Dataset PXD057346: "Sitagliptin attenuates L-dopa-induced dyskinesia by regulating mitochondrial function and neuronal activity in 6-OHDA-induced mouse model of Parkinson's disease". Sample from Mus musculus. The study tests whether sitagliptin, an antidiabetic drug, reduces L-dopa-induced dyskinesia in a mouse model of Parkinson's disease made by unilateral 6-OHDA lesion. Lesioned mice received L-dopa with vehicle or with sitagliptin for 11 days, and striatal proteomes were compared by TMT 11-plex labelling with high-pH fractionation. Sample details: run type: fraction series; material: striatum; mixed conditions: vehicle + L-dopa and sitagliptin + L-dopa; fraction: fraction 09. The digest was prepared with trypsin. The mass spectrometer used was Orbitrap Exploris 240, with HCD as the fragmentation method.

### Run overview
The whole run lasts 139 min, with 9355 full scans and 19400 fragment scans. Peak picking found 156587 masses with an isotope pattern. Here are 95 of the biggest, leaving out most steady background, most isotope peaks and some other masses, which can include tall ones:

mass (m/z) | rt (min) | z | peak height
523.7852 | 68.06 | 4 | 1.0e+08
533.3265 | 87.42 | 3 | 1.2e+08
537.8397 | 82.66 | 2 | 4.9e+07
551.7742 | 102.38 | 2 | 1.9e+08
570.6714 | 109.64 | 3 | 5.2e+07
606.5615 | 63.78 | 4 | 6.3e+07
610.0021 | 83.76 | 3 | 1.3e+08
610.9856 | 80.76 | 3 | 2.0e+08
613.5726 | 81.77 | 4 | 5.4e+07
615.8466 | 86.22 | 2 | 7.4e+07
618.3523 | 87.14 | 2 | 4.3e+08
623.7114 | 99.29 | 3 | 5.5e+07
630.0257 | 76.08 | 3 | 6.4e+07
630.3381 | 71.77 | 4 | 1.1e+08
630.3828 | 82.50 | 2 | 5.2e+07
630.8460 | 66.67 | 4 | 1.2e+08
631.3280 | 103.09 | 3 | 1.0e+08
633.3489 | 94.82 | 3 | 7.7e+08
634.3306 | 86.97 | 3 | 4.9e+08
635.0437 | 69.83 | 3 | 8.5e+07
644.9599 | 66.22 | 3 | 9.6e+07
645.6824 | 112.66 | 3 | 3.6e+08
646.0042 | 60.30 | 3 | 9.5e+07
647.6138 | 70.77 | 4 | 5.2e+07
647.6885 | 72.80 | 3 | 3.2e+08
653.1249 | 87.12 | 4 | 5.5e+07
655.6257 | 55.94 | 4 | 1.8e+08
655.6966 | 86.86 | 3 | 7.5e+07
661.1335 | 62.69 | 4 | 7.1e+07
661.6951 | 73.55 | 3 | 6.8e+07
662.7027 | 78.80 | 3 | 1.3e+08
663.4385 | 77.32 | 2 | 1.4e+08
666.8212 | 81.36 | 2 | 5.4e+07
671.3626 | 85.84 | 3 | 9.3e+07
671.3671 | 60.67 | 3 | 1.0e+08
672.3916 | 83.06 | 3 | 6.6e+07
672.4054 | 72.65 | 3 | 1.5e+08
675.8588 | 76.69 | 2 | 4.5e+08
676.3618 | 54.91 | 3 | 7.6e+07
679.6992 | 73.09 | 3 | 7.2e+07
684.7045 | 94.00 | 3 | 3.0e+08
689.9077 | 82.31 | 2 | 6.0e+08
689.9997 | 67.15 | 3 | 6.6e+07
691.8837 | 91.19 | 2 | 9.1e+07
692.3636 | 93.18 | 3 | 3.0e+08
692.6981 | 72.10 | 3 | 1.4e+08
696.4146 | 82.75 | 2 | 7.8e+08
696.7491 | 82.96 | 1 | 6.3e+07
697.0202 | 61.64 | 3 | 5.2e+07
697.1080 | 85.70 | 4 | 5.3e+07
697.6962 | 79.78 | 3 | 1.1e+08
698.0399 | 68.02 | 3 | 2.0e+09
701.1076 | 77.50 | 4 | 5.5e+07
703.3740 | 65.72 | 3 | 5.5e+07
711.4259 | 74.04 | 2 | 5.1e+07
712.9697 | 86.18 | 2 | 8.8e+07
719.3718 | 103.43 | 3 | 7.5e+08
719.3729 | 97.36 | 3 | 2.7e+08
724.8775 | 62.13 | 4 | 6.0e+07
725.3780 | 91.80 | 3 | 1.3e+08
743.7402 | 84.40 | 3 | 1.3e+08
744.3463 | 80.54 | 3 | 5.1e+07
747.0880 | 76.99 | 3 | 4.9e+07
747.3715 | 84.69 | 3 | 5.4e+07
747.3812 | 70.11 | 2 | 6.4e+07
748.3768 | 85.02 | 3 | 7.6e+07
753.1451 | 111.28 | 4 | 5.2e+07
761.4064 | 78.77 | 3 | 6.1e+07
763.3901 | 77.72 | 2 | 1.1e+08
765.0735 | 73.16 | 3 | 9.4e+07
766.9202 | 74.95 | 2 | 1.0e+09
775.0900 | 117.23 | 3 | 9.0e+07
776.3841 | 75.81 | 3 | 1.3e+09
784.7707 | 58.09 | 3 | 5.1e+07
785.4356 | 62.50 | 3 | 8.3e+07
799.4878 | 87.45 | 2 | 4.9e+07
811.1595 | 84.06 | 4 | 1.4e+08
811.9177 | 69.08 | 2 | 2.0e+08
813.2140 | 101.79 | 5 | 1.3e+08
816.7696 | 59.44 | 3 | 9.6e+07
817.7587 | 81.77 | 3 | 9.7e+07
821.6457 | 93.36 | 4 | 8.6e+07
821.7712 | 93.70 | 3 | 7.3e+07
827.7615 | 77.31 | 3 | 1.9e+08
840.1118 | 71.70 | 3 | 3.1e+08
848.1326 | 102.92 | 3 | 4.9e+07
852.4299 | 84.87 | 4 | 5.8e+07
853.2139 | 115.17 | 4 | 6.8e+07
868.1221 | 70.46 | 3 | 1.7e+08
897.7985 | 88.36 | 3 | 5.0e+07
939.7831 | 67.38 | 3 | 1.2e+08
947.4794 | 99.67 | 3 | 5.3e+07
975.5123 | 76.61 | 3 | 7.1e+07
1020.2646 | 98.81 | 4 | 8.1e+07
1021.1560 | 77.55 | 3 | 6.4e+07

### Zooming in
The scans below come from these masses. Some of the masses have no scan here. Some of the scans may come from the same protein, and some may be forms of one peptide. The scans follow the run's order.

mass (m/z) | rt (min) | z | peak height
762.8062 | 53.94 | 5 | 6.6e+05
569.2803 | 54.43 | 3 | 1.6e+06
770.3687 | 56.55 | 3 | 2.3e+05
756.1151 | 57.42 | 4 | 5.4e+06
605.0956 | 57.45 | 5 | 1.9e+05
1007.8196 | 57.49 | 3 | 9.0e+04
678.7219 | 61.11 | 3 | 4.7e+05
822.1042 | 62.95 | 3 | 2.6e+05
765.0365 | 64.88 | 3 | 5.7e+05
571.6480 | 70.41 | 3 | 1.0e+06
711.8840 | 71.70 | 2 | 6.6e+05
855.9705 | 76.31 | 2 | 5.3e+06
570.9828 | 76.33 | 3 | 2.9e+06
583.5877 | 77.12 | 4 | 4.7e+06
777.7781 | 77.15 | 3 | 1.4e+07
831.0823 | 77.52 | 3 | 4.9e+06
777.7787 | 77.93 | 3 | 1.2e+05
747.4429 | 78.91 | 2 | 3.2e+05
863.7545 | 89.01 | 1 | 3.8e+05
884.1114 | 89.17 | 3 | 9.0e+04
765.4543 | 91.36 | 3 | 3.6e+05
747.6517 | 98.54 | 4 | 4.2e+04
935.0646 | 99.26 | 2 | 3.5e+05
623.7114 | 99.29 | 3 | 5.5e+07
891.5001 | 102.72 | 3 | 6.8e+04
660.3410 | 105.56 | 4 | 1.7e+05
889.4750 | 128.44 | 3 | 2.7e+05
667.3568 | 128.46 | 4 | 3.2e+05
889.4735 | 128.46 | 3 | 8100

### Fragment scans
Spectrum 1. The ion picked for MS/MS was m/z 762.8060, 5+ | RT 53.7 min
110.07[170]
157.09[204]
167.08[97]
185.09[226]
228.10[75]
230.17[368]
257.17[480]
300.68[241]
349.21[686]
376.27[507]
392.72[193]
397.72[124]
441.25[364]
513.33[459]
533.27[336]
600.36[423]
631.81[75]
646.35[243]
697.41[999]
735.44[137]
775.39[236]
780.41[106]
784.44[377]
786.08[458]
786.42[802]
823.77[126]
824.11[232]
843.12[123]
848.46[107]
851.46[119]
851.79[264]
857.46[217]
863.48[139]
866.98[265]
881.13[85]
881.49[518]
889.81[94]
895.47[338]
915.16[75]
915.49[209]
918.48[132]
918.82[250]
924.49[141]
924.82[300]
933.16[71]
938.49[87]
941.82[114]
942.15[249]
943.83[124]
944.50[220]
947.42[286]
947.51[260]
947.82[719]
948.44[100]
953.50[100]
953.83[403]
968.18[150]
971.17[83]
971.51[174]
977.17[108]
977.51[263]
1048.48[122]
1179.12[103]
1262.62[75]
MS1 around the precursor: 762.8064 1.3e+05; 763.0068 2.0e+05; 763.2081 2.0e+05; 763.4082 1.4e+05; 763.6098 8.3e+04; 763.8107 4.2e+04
Fragment annotation:
y4 697.41
b18 3+ isotope 786.42
y4 2+ 349.21
y6 881.49
y1 376.27
y2 2+ 257.17
y2 513.33
b18 3+ 786.08
y3 600.36
y5 784.44
tag ion 230.17
y6 2+ 441.25
b21 3+ 895.47
b3 533.27
b22 3+ isotope 924.82
b12 2+ 866.98
b24 3+ isotope 977.51
b4 646.35
y3 2+ 300.68
b5 775.39
b19 3+ isotope 824.11
PS internal 185.09
b20 3+ 857.46
PS-CO internal 157.09
y5 2+ 392.72
imm. H 110.07
b22 3+ 924.49
y6-H2O 863.48
b19 3+ 823.77
b8 1048.48
b24 3+ 977.17
b23 3+ 953.50
PS-H2O internal 167.08
b10 1262.62
Proposed sequence: [+229.1629]-SSELEGDTITLK[+229.1629]PRPSADLTNSSAPSPSHK[+229.1629] 99%
Protein: Serine/threonine-protein kinase MARK2 (Mark2, Q05512)

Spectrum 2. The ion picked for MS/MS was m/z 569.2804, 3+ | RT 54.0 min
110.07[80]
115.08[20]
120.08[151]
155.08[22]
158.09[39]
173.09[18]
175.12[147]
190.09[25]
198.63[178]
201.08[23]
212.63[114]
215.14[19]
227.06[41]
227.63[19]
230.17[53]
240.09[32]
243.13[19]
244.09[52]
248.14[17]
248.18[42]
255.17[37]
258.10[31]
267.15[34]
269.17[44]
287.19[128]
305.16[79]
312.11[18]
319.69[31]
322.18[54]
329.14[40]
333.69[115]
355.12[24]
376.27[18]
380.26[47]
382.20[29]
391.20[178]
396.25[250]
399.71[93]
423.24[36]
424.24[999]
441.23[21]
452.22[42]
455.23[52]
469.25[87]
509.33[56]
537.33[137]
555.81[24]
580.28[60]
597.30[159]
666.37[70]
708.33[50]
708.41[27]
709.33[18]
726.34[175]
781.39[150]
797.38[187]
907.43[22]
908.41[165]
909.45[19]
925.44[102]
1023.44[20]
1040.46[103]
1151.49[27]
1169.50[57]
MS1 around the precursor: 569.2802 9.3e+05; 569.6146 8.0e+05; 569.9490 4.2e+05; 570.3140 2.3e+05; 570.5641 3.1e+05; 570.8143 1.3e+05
Fragment annotation:
b2 424.24
a2 396.25
y6 797.38
b5 2+ 391.20
y5 726.34
y7-NH3 908.41
y4 597.30
imm. F 120.08
b5 781.39
y1 175.12
b3 537.33
b1 287.19
b4 2+ 333.69
b2 2+ 212.63
y8 1040.46
y7 925.44
y3 469.25
imm. H 110.07
y2-NH3 305.16
b4 666.37
y4-NH3 580.28
y9 1169.50
a3 509.33
y2 322.18
tag ion 230.17
DQ internal 244.09
b6 2+ 455.23
y5-H2O 708.33
b3 2+ 269.17
y3-NH3 452.22
QAE internal 329.14
y1-NH3 158.09
EQ-H2O internal 240.09
EQ internal 258.10
b5-H2O 2+ 382.20
y9-H2O 1151.49
AE internal 201.08
y7-H2O 907.43
y8-NH3 1023.44
b6 909.45
IE internal 243.13
IE-CO internal 215.14
AE-CO internal 173.09
y5-NH3 709.33
Proposed sequence: [+229.1629]-GHIEDQAEQFFR 99%
Protein: GPI-anchor transamidase (Pigk, Q9CXY9)

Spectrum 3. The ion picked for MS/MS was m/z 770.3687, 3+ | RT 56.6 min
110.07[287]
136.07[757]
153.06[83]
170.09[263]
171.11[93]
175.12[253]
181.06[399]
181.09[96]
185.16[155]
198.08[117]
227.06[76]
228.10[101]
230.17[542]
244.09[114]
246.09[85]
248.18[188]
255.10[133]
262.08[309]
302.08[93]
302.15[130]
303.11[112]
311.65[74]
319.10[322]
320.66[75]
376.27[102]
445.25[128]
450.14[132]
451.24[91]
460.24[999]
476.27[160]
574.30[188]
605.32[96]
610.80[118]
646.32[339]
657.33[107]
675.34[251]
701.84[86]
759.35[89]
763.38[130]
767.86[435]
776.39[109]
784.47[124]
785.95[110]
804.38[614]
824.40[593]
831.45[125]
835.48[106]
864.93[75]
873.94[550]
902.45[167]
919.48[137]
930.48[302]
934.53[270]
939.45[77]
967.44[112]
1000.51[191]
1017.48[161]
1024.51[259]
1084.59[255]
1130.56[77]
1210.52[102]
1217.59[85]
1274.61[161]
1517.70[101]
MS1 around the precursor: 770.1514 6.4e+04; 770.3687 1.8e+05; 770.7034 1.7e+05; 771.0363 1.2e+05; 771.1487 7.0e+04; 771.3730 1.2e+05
Fragment annotation:
y8 2+ 460.24
y15 2+ 824.40
y16 2+ 873.94
y14 2+ 767.86
y12 2+ 646.32
b3 319.10
b2 262.08
y17 2+ 930.48
y19 2+ 1024.51
y1 175.12
y10 2+ 574.30
y8-NH3 902.45
y12-NH3 1274.61
y9-NH3 1017.48
y4 476.27
y8 919.48
b3-CH4SO 255.10
b4 450.14
GMI internal 302.15
b2-CH4SO 198.08
NE internal 244.09
y14-NH3 1517.70
y5 605.32
b3-NH3 302.08
y8-H2O 2+ 451.24
y14-NH3 2+ 759.35
y13-H2O 2+ 701.84
y11-NH3 1217.59
y10-NH3 1130.56
y16-H2O 2+ 864.93
Proposed sequence: NM[+15.9949]GMIVINEGSLDGTRETLSR 98%
Protein: Phospholipid-transporting ATPase IA (Atp8a1, P70704)

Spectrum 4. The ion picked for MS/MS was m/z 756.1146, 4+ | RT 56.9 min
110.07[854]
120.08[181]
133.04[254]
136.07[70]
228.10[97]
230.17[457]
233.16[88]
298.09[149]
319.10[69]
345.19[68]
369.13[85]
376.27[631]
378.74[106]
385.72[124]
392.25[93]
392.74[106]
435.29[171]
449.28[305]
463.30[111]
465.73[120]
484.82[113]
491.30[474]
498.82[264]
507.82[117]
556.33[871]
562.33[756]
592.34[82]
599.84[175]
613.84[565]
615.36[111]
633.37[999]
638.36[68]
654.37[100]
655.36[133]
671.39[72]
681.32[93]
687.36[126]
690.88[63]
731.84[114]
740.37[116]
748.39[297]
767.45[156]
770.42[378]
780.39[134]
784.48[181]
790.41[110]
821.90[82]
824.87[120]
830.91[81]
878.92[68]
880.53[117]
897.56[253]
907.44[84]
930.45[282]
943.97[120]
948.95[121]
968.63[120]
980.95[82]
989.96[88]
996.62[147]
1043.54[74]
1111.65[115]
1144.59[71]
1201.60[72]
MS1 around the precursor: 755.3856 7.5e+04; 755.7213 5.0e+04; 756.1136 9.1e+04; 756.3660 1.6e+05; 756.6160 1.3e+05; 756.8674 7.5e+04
Fragment annotation:
y4 633.37
b8 2+ 556.33
imm. H 110.07
y3 562.33
y1 376.27
b9 2+ 613.84
y2 491.30
tag ion 230.17
y5 770.42
b6 2+ 449.28
y6 930.45
b7 2+ 498.82
imm. C(cam) 133.04
b6 897.56
b5 784.48
b5-NH3 767.45
C[+57.0215]H internal 298.09
b7 996.62
b12 2+ 780.39
b10 2+ 687.36
y5 2+ 385.72
y6 2+ 465.73
y13 2+ 824.87
a7 968.63
b6-NH3 880.53
b8 1111.65
y11 2+ 731.84
y4-H2O 615.36
b5 2+ 392.74
b4-NH3 654.37
y10 2+ 681.32
b16 2+ 989.96
C[+57.0215]HA internal 369.13
b16-H2O 2+ 980.95
b13-H2O 2+ 821.90
b13 2+ 830.91
y7 1043.54
y9 1201.60
b4 671.39
y8 1144.59
TC[+57.0215]G internal 319.10
b1 345.19
Proposed sequence: [+229.1629]-DRVAILVDDM[+15.9949]ADTC[+57.0215]GTIC[+57.0215]HAADK[+229.1629] 99%
Protein: Ribose-phosphate pyrophosphokinase 1 (Prps1, Q9D7G0) (or a close relative)

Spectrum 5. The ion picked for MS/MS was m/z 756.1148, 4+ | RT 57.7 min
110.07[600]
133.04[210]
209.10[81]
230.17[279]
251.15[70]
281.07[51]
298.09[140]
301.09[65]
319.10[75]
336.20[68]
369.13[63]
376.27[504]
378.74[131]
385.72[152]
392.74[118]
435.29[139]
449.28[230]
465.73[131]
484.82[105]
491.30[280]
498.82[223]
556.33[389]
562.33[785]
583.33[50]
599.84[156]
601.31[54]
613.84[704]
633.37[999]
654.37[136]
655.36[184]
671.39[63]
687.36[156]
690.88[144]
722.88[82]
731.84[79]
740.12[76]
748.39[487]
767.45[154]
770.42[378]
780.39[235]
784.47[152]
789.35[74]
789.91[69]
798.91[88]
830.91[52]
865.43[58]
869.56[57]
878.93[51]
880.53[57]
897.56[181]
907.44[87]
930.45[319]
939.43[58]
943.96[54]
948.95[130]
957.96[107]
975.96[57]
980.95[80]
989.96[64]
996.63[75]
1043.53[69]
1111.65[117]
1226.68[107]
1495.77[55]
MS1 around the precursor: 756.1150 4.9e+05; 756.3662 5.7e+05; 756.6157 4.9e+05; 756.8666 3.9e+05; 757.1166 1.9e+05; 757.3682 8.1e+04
The same precursor as scan 4. Shared peaks include that scan's y3, y4, y5, y5 2+, y6, y6 2+, y7 and y11 2+.
Fragment annotation:
y4 633.37
y3 562.33
b9 2+ 613.84
imm. H 110.07
y1 376.27
b8 2+ 556.33
y5 770.42
y6 930.45
y2 491.30
tag ion 230.17
b12 2+ 780.39
b6 2+ 449.28
b7 2+ 498.82
imm. C(cam) 133.04
b6 897.56
b10 2+ 687.36
b5-NH3 767.45
b5 784.47
y5 2+ 385.72
C[+57.0215]H internal 298.09
b4-NH3 654.37
y6 2+ 465.73
b5 2+ 392.74
b8 1111.65
b9 1226.68
b11 2+ 722.88
HA internal 209.10
b16-H2O 2+ 980.95
y11 2+ 731.84
p-CH4SO 4+ 740.12
b7 996.63
TC[+57.0215]G internal 319.10
y12 2+ 789.35
b2 2+ 251.15
y7 1043.53
b4 2+ 336.20
TC[+57.0215]G-H2O internal 301.09
b16 2+ 989.96
C[+57.0215]HA internal 369.13
b4 671.39
b15 2+ 939.43
a6 869.56
b6-NH3 880.53
b12-CH4SO 1495.77
y9 2+ 601.31
b13 2+ 830.91
b3-NH3 583.33
Proposed sequence: [+229.1629]-DRVAILVDDM[+15.9949]ADTC[+57.0215]GTIC[+57.0215]HAADK[+229.1629] 99%
Protein: Ribose-phosphate pyrophosphokinase 1 (Prps1, Q9D7G0) (or a close relative)

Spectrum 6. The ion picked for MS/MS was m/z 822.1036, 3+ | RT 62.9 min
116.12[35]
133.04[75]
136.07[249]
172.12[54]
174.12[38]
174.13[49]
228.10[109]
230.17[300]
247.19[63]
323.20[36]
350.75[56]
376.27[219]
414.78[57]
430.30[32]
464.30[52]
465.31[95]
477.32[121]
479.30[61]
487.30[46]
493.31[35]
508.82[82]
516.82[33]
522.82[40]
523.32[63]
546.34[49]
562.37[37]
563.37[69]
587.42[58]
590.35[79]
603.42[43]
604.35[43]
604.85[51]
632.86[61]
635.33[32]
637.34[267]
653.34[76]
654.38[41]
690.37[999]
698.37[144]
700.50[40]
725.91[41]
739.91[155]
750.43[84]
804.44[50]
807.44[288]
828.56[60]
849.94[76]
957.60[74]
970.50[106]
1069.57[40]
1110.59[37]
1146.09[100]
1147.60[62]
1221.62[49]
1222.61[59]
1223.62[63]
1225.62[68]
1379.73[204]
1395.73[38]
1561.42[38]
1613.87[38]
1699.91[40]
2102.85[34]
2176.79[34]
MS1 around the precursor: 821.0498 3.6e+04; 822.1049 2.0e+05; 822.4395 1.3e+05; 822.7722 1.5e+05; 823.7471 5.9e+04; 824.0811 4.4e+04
Fragment annotation: none made
Proposed sequence: no confident match

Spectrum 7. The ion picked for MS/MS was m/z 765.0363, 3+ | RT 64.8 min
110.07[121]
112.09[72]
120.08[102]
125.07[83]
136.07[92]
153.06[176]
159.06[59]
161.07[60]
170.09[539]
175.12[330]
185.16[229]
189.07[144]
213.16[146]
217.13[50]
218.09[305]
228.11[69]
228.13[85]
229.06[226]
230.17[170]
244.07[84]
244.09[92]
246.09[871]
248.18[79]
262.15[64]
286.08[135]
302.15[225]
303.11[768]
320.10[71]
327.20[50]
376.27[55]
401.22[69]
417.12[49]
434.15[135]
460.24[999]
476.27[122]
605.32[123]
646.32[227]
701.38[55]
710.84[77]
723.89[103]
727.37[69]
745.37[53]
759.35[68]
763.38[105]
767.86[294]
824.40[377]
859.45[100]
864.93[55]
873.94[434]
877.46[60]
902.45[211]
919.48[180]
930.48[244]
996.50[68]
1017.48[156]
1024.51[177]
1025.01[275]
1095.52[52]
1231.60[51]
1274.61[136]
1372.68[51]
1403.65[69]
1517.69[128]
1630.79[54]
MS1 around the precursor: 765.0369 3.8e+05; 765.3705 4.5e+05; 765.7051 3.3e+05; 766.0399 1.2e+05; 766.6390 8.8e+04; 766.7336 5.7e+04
Compared with scan 3, this peptide measures about 16.00 Da lighter. Recurring here: scan 3's y8, y8 2+, y12 2+, y14 2+, y15 2+, y16 2+, y17 2+ and y19 2+. Moved by the same mass: scan 3's b2 to 246.09, b3 to 303.11, b4 to 434.15.
Fragment annotation:
y8 2+ 460.24
b2 246.09
b3 303.11
y16 2+ 873.94
y15 2+ 824.40
y1 175.12
a2 218.09
y14 2+ 767.86
y19 2+ isotope 1025.01
y17 2+ 930.48
IV-CO internal 185.16
y12 2+ 646.32
b2-NH3 229.06
GMI internal 302.15
y8-NH3 902.45
y8 919.48
y19 2+ 1024.51
y9-NH3 1017.48
IV internal 213.16
MG internal 189.07
y12-NH3 1274.61
b3-NH3 286.08
b4 434.15
y14-NH3 1517.69
y5 605.32
y4 476.27
NE internal 244.09
IN internal 228.13
y13 2+ 710.84
imm. R-NH3 112.09
MGM internal 320.10
y13-NH3 1403.65
GMIV internal 401.22
y14-NH3 2+ 759.35
y2 262.15
MG-CO internal 161.07
y16-H2O 2+ 864.93
y15-NH3 1630.79
VIN internal 327.20
b4-NH3 417.12
Proposed sequence: NMGMIVINEGSLDGTRETLSR 99%
Protein: Phospholipid-transporting ATPase IA (Atp8a1, P70704)

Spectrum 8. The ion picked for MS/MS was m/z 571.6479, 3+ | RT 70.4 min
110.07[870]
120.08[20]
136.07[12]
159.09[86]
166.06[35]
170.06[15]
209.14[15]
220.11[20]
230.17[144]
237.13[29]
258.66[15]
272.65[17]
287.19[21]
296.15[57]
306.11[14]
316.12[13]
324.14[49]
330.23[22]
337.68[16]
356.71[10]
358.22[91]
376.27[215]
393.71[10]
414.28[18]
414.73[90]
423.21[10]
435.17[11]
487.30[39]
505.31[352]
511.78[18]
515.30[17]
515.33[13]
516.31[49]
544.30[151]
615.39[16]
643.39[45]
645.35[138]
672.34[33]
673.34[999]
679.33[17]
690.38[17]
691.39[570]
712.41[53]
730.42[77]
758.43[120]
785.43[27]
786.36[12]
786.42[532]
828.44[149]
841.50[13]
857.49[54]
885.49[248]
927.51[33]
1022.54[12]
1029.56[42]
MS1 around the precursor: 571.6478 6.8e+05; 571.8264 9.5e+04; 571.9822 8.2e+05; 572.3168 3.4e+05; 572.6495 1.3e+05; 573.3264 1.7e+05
Fragment annotation:
b4 673.34
imm. H 110.07
y3 691.39
b5 786.42
y2 505.31
b6 885.49
y1 376.27
b3 544.30
y4 828.44
tag ion 230.17
a4 645.35
a5 758.43
b2 358.22
y4 2+ 414.73
imm. W 159.09
HW-CO internal 296.15
a6 857.49
a3 516.31
HW internal 324.14
y2-H2O 487.30
y5 927.51
VH internal 237.13
a2 330.23
b1 287.19
b7 2+ 511.78
y3-NH3 2+ 337.68
VH-CO internal 209.14
WE internal 316.12
b7 1022.54
VHW internal 423.21
Proposed sequence: [+229.1629]-GAWEIVHWEK[+229.1629] 99%
Protein: Phospholipid-transporting ATPase IA (Atp8a1, P70704)

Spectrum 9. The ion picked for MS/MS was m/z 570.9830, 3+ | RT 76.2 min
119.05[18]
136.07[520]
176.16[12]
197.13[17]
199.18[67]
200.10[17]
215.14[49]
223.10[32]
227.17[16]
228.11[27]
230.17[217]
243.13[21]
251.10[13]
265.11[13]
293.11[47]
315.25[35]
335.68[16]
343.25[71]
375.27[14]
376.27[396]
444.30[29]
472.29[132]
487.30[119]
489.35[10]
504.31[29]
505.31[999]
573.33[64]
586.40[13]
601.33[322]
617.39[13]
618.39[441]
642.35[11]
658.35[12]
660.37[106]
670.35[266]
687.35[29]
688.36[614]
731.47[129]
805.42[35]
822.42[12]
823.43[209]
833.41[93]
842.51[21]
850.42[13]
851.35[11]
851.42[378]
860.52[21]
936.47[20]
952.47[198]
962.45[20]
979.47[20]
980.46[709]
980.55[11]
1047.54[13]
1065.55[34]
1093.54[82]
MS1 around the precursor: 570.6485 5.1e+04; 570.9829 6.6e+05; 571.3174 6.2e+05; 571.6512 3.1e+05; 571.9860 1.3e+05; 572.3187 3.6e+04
Fragment annotation:
y2 505.31
b6 980.46
b4 688.36
imm. Y 136.07
y3 618.39
y1 376.27
b5 851.42
b3 601.33
b4-H2O 670.35
tag ion 230.17
a5 823.43
a6 952.47
b2 472.29
y4 731.47
y2-H2O 487.30
a4 660.37
b5-H2O 833.41
b7 1093.54
b1 343.25
LI-CO internal 199.18
a3 573.33
EL-CO internal 215.14
YE internal 293.11
a1 315.25
a7 1065.55
SY-CO internal 223.10
a2 444.30
y5 860.52
EL internal 243.13
y5-H2O 842.51
b6-H2O 962.45
LI internal 227.17
SY internal 251.10
YE-CO internal 265.11
Proposed sequence: [+229.1629]-LEESYELIEK[+229.1629] 99%
Protein: Phospholipid-transporting ATPase IA (Atp8a1, P70704)

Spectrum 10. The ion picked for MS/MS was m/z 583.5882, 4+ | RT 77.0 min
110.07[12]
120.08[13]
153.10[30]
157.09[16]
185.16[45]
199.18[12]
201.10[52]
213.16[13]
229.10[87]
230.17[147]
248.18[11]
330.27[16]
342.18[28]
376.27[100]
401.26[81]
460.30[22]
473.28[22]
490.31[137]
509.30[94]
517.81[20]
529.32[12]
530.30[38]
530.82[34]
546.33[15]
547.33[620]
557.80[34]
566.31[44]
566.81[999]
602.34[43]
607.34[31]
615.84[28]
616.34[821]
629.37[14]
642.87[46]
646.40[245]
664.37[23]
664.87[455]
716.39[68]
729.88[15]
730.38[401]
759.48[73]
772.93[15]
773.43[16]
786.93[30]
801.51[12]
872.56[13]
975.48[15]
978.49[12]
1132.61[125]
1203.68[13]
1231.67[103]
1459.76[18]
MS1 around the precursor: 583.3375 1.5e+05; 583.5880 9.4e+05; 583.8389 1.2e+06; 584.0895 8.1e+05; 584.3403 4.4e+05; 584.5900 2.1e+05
Fragment annotation:
b6 2+ 566.81
b7 2+ 616.34
y3 547.33
b8 2+ 664.87
b9 2+ 730.38
y4 646.40
tag ion 230.17
y2 490.31
b6 1132.61
b7 1231.67
y1 376.27
b5 2+ 509.30
PM internal 229.10
b3 2+ 401.26
y5 759.48
PM-CO internal 201.10
LV-CO internal 185.16
y3-NH3 530.30
b6-H2O 2+ 557.80
b7-H2O 2+ 607.34
b10 2+ 786.93
PMI internal 342.18
y2-NH3 473.28
b9 1459.76
VG internal 157.09
y4-NH3 629.37
LV internal 213.16
a7 1203.68
y6 872.56
b3 801.51
y3-H2O 529.32
Proposed sequence: [+229.1629]-VK[+229.1629]DTDDVPMILVGNK[+229.1629] 99%
Protein: Ras-related protein Rap-1b (Rap1b, Q99JI6)

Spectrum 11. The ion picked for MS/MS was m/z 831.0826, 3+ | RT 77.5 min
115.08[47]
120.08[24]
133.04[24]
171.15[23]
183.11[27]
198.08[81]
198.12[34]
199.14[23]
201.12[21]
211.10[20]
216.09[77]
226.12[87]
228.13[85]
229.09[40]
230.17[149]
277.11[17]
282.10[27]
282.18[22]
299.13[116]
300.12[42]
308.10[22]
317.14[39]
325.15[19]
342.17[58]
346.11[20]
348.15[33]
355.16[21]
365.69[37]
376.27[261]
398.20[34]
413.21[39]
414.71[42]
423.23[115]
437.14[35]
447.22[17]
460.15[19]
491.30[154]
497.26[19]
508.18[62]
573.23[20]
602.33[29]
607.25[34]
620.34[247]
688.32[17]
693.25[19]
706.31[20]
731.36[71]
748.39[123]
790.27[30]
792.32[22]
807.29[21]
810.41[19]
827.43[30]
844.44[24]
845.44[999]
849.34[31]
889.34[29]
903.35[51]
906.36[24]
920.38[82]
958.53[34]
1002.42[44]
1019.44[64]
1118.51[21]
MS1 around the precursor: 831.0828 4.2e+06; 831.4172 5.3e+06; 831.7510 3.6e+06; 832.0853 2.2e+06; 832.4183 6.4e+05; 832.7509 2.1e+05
Fragment annotation:
y5 845.44
y1 376.27
y3 620.34
y2 491.30
tag ion 230.17
y4 748.39
TNT-H2O internal 299.13
y5 2+ 423.23
PQ internal 226.12
b2 228.13
b8 920.38
TN-H2O internal 198.08
TN internal 216.09
y4-NH3 731.36
b9 1019.44
AC[+57.0215]FE internal 508.18
b3 342.17
b8-NH3 903.35
b9-NH3 1002.42
NNA internal 300.12
y5-NH3 2+ 414.71
NN internal 229.09
b4 413.21
TNT internal 317.14
y4-H2O 2+ 365.69
C[+57.0215]FE internal 437.14
y6 958.53
PQ-CO internal 198.12
FEA internal 348.15
b7 849.34
y5-H2O 827.43
y3-H2O 602.33
VT-H2O internal 183.11
imm. F 120.08
imm. C(cam) 133.04
VV internal 199.14
VV-CO internal 171.15
C[+57.0215]F internal 308.10
b10 1118.51
VT internal 201.12
PQE internal 355.16
NAC[+57.0215] internal 346.11
b2-NH3 211.10
b5 573.23
NNAC[+57.0215] internal 460.15
b3-NH3 325.15
FEAV internal 447.22
FE internal 277.11
Proposed sequence: INNAC[+57.0215]FEAVVVTNTIPQEDK[+229.1629] 99%
Protein: Ribose-phosphate pyrophosphokinase 1 (Prps1, Q9D7G0)

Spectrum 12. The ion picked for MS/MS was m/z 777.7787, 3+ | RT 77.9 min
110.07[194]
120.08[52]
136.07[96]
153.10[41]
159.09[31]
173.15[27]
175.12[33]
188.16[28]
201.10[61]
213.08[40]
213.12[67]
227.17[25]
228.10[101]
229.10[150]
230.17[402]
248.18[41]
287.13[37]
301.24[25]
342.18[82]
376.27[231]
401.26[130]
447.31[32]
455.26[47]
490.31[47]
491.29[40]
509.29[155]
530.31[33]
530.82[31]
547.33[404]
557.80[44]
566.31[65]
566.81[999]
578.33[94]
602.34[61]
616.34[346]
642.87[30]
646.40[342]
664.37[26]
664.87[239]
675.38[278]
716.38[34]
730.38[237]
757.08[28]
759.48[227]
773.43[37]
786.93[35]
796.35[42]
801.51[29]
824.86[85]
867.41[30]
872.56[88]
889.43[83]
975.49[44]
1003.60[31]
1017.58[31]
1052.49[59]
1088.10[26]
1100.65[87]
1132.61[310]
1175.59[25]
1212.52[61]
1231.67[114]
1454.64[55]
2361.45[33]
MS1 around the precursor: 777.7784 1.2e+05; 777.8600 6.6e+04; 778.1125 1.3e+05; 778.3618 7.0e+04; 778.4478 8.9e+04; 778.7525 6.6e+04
The same neutral mass as scan 10, at another charge. The peaks in common include that scan's b9 2+, b10 2+, y1, y2, y3, y4, y5 and y6.
Fragment annotation:
b6 2+ 566.81
y3 547.33
tag ion 230.17
b7 2+ 616.34
y4 646.40
b6 1132.61
b8 2+ 664.87
b9 2+ 730.38
y1 376.27
y5 759.48
b5 2+ 509.29
PM internal 229.10
b3 2+ 401.26
b7 1231.67
y6 872.56
y8 1100.65
PMI internal 342.18
PM-CO internal 201.10
PMIL internal 455.26
y2 490.31
b6-H2O 2+ 557.80
b10 2+ 786.93
y3-NH3 530.31
y7 1003.60
b5 1017.58
b3 801.51
a1 301.24
IL internal 227.17
Proposed sequence: [+229.1629]-VK[+229.1629]DTDDVPMILVGNK[+229.1629] 99%
Protein: Ras-related protein Rap-1b (Rap1b, Q99JI6)

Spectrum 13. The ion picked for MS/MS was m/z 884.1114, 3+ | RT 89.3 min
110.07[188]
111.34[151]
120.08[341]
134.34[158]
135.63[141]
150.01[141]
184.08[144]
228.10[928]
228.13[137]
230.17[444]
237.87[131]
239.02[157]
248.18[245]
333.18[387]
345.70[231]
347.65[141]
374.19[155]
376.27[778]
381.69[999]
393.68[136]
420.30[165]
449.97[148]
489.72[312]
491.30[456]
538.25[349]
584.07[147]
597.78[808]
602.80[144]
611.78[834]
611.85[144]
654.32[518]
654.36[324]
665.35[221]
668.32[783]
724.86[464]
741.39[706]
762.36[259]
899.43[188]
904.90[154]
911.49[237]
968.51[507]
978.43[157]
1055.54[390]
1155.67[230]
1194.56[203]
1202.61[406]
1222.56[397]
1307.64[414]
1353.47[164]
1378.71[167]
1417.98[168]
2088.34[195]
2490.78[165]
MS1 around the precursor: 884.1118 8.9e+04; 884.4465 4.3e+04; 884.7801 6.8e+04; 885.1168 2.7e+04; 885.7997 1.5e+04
Fragment annotation:
b4 2+ 381.69
b8 2+ 611.78
b9 2+ 668.32
y1 376.27
y4 741.39
y7 968.51
b10 2+ 724.86
y2 491.30
tag ion 230.17
y9 1202.61
b8 1222.56
y8 1055.54
b7 2+ 538.25
imm. F 120.08
y3 654.36
b6 2+ 489.72
b4 762.36
y6 911.49
a8 1194.56
b6 978.43
GGL internal 228.13
Proposed sequence: [+229.1629]-TC[+57.0215]RN[+0.9840]SEPFIIFSGGLSYDK[+229.1629] 98%
Protein: Syntaxin-binding protein 5-like (Stxbp5l, Q5DQR4)

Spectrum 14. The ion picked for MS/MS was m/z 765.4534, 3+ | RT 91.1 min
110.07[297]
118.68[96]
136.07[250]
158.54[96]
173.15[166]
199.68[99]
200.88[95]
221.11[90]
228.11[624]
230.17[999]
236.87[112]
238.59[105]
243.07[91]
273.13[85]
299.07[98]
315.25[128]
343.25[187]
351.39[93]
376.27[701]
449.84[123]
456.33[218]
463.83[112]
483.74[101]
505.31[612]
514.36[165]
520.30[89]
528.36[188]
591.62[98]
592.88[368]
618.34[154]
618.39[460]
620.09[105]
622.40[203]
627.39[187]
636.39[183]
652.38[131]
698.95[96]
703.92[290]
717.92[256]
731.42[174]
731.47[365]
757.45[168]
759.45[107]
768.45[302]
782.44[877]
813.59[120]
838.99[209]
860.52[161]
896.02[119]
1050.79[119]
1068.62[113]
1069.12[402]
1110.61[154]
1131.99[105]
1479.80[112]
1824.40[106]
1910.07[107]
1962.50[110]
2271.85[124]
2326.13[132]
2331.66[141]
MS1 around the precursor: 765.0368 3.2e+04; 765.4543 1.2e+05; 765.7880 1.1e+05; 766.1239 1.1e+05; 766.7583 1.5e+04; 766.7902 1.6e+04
Compared with scan 9, the neutral mass is about 583.41 Da heavier. Recurring here: that scan's b1, y1, y2, y3, y4 and y5.
Fragment annotation:
tag ion 230.17
b9 2+ 782.44
y1 376.27
y2 505.31
y3 618.39
b6 2+ 592.88
y4 731.47
b8 2+ 717.92
imm. Y 136.07
b2 456.33
b10 2+ 838.99
b5 2+ 528.36
b7-H2O 2+ 627.39
b1 343.25
b7 2+ 636.39
y5 860.52
y7 1110.61
a1 315.25
b3 813.59
b4 2+ 463.83
p-H2O 3+ 759.45
Proposed sequence: [+229.1629]-LLK[+229.1629]LEESYELIEK[+229.1629] 99%
Protein: Phospholipid-transporting ATPase IA (Atp8a1, P70704)

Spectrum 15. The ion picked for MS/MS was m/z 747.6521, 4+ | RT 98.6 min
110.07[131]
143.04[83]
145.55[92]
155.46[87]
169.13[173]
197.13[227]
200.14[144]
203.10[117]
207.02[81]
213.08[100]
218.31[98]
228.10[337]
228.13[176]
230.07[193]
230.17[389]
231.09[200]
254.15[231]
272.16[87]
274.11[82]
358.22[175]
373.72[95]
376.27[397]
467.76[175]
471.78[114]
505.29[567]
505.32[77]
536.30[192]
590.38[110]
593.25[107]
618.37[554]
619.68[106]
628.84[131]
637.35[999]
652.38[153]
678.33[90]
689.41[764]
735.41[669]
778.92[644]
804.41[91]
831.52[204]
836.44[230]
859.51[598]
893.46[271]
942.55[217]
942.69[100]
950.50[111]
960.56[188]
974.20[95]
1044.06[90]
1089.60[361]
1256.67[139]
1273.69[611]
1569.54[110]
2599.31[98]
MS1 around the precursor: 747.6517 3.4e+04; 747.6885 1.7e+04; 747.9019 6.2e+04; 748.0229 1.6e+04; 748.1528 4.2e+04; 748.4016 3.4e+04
Fragment annotation:
y8 2+ 637.35
b4 689.41
y10 2+ 735.41
y11 2+ 778.92
y8 1273.69
b6 859.51
b2 505.29
b3 618.37
y1 376.27
tag ion 230.17
b8 1089.60
y13 2+ 893.46
GLT-H2O internal 254.15
y12 2+ 836.44
PV internal 197.13
b7-H2O 942.55
a6 831.52
TE internal 231.09
ND internal 230.07
y2 536.30
b7 960.56
LN internal 228.13
b1 358.22
y5 2+ 467.76
PV-CO internal 169.13
LN-CO internal 200.14
y8-NH3 1256.67
y8-NH3 2+ 628.84
TE-CO internal 203.10
a3 590.38
TE-H2O internal 213.08
y4-NH3 804.41
GLT internal 272.16
Proposed sequence: [+229.1629]-QFIAGLTELNDSPVPLELERC[+57.0215]K[+229.1629] 99%
Protein: a variant or close relative of Syntaxin-binding protein 5-like (Stxbp5l, Q5DQR4)

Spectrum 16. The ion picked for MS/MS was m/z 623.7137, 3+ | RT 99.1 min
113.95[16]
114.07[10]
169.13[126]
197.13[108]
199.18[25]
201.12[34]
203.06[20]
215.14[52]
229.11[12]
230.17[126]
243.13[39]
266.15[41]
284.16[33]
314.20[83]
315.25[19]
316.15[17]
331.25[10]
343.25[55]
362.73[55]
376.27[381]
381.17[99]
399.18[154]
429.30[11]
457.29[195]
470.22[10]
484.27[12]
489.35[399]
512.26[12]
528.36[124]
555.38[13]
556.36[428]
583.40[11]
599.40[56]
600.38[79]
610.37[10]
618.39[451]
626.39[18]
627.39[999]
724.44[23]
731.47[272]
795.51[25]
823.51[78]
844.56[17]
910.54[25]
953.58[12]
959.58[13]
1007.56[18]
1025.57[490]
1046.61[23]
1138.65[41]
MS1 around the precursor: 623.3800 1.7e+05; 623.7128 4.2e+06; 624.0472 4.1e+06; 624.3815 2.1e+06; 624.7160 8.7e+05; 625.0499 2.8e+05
Fragment annotation:
b4 627.39
b8 1025.57
y3 618.39
b3 556.36
y2 489.35
y1 376.27
y4 731.47
b2 457.29
PVSD internal 399.18
PV-CO internal 169.13
tag ion 230.17
a3 528.36
PV internal 197.13
y3-H2O 600.38
b6 823.51
a4 599.40
b1 343.25
IE-CO internal 215.14
PVS-H2O internal 266.15
b9 1138.65
IE internal 243.13
DI-CO internal 201.12
PVS internal 284.16
b7 910.54
a6 795.51
b5 724.44
y7 1046.61
SD internal 203.06
a1 315.25
b8-H2O 1007.56
y5 844.56
SDI internal 316.15
y6 959.58
DI internal 229.11
PVSDI internal 512.26
a2 429.30
b4-NH3 610.37
Proposed sequence: [+229.1629]-LNVAPVSDIIEIK[+229.1629] 99%
Protein: Electron transfer flavoprotein subunit alpha, mitochondrial (Etfa, Q99LC5)

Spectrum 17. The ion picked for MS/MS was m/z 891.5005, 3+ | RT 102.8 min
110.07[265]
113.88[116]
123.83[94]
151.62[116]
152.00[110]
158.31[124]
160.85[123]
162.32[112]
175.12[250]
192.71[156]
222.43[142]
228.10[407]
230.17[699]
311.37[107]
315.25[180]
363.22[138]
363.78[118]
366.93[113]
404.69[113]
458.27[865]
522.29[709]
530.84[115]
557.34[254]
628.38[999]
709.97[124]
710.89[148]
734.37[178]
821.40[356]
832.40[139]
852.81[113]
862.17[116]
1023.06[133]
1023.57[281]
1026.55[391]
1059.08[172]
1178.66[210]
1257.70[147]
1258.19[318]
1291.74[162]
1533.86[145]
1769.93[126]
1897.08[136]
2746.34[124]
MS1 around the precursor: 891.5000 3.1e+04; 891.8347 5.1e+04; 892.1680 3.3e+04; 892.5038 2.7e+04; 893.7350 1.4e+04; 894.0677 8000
Fragment annotation:
b4 628.38
b2 458.27
y4 522.29
tag ion 230.17
b8 1026.55
y7 821.40
y16 2+ isotope 1023.57
b3 557.34
y1 175.12
y8 1178.66
a1 315.25
y6 734.37
y9 1291.74
y10 2+ 710.89
y11 1533.86
y16 2+ 1023.06
Proposed sequence: [+229.1629]-LN[+0.9840]VAPVSDIIEIK[+229.1629]SPDTFVR 98%
Protein: Electron transfer flavoprotein subunit alpha, mitochondrial (Etfa, Q99LC5)

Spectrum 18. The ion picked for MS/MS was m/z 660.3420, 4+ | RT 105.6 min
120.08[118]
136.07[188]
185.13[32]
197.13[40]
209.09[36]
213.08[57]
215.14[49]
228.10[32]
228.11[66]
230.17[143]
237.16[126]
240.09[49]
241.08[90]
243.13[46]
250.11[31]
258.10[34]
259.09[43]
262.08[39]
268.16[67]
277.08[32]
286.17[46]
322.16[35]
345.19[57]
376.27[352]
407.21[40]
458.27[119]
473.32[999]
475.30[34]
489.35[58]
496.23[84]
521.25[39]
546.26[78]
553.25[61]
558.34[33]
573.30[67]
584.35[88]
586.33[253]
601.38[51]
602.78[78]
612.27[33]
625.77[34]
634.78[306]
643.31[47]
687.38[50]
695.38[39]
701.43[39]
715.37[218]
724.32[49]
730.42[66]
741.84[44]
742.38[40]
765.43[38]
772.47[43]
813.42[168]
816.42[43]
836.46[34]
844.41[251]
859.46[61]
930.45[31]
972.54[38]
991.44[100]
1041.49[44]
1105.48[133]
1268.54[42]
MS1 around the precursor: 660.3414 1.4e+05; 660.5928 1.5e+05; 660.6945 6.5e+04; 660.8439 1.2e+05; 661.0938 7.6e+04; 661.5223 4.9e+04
Fragment annotation:
y2 473.32
y1 376.27
b3 586.33
b5 844.41
b4 715.37
imm. Y 136.07
tag ion 230.17
b7 1105.48
y2 2+ 237.16
b2 458.27
b6 991.44
EE-H2O internal 241.08
y3-NH3 584.35
ITA-H2O internal 268.16
y4 730.42
y5 859.46
b1 345.19
y3 601.38
a4 687.38
IT internal 215.14
QE-H2O internal 240.09
ITA internal 286.17
IE internal 243.13
b7-CH4SO 1041.49
a5 816.42
EE internal 259.09
b8 1268.54
IT-H2O internal 197.13
M[+15.9949]N internal 262.08
y6 972.54
QE internal 258.10
a3 558.34
AI internal 185.13
EM[+15.9949] internal 277.08
Proposed sequence: [+229.1629]-DLQEEM[+15.9949]NYITAIIEEQPK[+229.1629] 99%
Protein: Protein farnesyltransferase/geranylgeranyltransferase type-1 subunit alpha (Fnta, Q61239)

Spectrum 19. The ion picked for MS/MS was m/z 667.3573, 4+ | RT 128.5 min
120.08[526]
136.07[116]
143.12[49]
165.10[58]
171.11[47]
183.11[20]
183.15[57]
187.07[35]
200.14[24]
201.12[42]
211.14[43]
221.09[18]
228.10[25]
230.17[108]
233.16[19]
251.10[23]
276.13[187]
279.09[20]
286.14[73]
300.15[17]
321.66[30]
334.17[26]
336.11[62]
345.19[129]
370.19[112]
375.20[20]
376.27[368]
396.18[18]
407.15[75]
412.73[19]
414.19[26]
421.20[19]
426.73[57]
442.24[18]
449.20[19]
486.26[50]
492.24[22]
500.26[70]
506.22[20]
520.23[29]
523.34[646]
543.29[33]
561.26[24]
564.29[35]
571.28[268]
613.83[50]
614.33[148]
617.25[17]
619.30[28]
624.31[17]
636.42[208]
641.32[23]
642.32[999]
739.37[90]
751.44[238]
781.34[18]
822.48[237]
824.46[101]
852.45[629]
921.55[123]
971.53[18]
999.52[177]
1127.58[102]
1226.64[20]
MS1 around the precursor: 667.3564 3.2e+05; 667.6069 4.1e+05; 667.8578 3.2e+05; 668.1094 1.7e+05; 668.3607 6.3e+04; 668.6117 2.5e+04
Fragment annotation:
b4 642.32
y2 523.34
b6 852.45
imm. F 120.08
y1 376.27
b3 571.28
y4 751.44
y5 822.48
y3 636.42
FQ internal 276.13
b7 999.52
a4 614.33
b1 345.19
y6 921.55
imm. Y 136.07
tag ion 230.17
b8 1127.58
a6 824.46
b5 739.37
ADYG internal 407.15
VAD internal 286.14
DYG internal 336.11
PI-CO internal 183.15
PIFQ internal 486.26
VA-CO internal 143.12
VA internal 171.11
PI internal 211.14
AD internal 187.07
a3 543.29
YGI internal 334.17
QVAD internal 414.19
DY-CO internal 251.10
b9 1226.64
DY internal 279.09
FQV internal 375.20
VADY internal 449.20
YG internal 221.09
a7 971.53
b2 442.24
b4-H2O 624.31
ADL internal 300.15
Proposed sequence: [+229.1629]-DPEAPIFQVADYGIVADLFK[+229.1629] 99%
Protein: Electron transfer flavoprotein subunit alpha, mitochondrial (Etfa, Q99LC5)

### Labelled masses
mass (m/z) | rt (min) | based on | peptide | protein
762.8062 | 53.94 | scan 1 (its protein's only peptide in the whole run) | [+229.1629]-SSELEGDTITLK[+229.1629]PRPSADLTNSSAPSPSHK[+229.1629] | Mark2 (rests on one peptide)
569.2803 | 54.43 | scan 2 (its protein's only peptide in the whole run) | [+229.1629]-GHIEDQAEQFFR | Pigk (rests on one peptide)
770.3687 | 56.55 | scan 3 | NM[+15.9949]GMIVINEGSLDGTRETLSR | Atp8a1
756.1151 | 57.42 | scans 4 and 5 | [+229.1629]-DRVAILVDDM[+15.9949]ADTC[+57.0215]GTIC[+57.0215]HAADK[+229.1629] | Prps1 (or a close relative)
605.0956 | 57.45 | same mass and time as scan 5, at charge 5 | [+229.1629]-DRVAILVDDM[+15.9949]ADTC[+57.0215]GTIC[+57.0215]HAADK[+229.1629] | Prps1 (or a close relative)
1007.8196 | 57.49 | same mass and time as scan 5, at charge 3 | [+229.1629]-DRVAILVDDM[+15.9949]ADTC[+57.0215]GTIC[+57.0215]HAADK[+229.1629] | Prps1 (or a close relative)
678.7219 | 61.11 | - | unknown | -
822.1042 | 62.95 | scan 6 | unknown | -
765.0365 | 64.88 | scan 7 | NMGMIVINEGSLDGTRETLSR | Atp8a1
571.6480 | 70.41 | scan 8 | [+229.1629]-GAWEIVHWEK[+229.1629] | Atp8a1
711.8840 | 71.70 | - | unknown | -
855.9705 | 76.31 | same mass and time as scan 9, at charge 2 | [+229.1629]-LEESYELIEK[+229.1629] | Atp8a1
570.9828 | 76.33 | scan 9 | [+229.1629]-LEESYELIEK[+229.1629] | Atp8a1
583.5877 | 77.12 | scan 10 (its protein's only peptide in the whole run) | [+229.1629]-VK[+229.1629]DTDDVPMILVGNK[+229.1629] | Rap1b (rests on one peptide)
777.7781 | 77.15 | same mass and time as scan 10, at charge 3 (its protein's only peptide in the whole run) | [+229.1629]-VK[+229.1629]DTDDVPMILVGNK[+229.1629] | Rap1b (rests on one peptide)
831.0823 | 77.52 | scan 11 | INNAC[+57.0215]FEAVVVTNTIPQEDK[+229.1629] | Prps1
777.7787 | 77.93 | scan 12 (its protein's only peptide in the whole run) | [+229.1629]-VK[+229.1629]DTDDVPMILVGNK[+229.1629] | Rap1b (rests on one peptide)
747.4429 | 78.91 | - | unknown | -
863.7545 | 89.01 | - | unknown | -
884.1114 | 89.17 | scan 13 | [+229.1629]-TC[+57.0215]RN[+0.9840]SEPFIIFSGGLSYDK[+229.1629] | Stxbp5l
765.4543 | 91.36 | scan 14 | [+229.1629]-LLK[+229.1629]LEESYELIEK[+229.1629] | Atp8a1
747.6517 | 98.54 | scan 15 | [+229.1629]-QFIAGLTELNDSPVPLELERC[+57.0215]K[+229.1629] | a variant or close relative of Stxbp5l
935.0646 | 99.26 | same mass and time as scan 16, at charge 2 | [+229.1629]-LNVAPVSDIIEIK[+229.1629] | Etfa
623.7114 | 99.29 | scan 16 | [+229.1629]-LNVAPVSDIIEIK[+229.1629] | Etfa
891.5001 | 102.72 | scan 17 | [+229.1629]-LN[+0.9840]VAPVSDIIEIK[+229.1629]SPDTFVR | Etfa
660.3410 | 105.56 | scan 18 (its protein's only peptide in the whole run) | [+229.1629]-DLQEEM[+15.9949]NYITAIIEEQPK[+229.1629] | Fnta (rests on one peptide)
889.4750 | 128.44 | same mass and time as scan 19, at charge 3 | [+229.1629]-DPEAPIFQVADYGIVADLFK[+229.1629] | Etfa
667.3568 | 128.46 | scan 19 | [+229.1629]-DPEAPIFQVADYGIVADLFK[+229.1629] | Etfa
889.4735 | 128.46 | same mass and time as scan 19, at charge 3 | [+229.1629]-DPEAPIFQVADYGIVADLFK[+229.1629] | Etfa

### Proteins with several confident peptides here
- Scans 3, 7, 8, 9 and 14: 4 peptides of Phospholipid-transporting ATPase IA (Atp8a1, P70704). These scans cover residues 141-150, 637-649 and 705-725 of its 1164 residues.
- Scans 4, 5 and 11: 2 peptides of Ribose-phosphate pyrophosphokinase 1 (Prps1, Q9D7G0). These scans cover residues 213-235 and 261-280 of its 318 residues. 1 of the peptides could also come from a close relative.
- Scans 13 and 15: 2 peptides of Syntaxin-binding protein 5-like (Stxbp5l, Q5DQR4) or of its close relatives.
- Scans 16, 17 and 19: 3 peptides of Electron transfer flavoprotein subunit alpha, mitochondrial (Etfa, Q99LC5). These scans cover residues 127-146 and 302-321 of its 333 residues.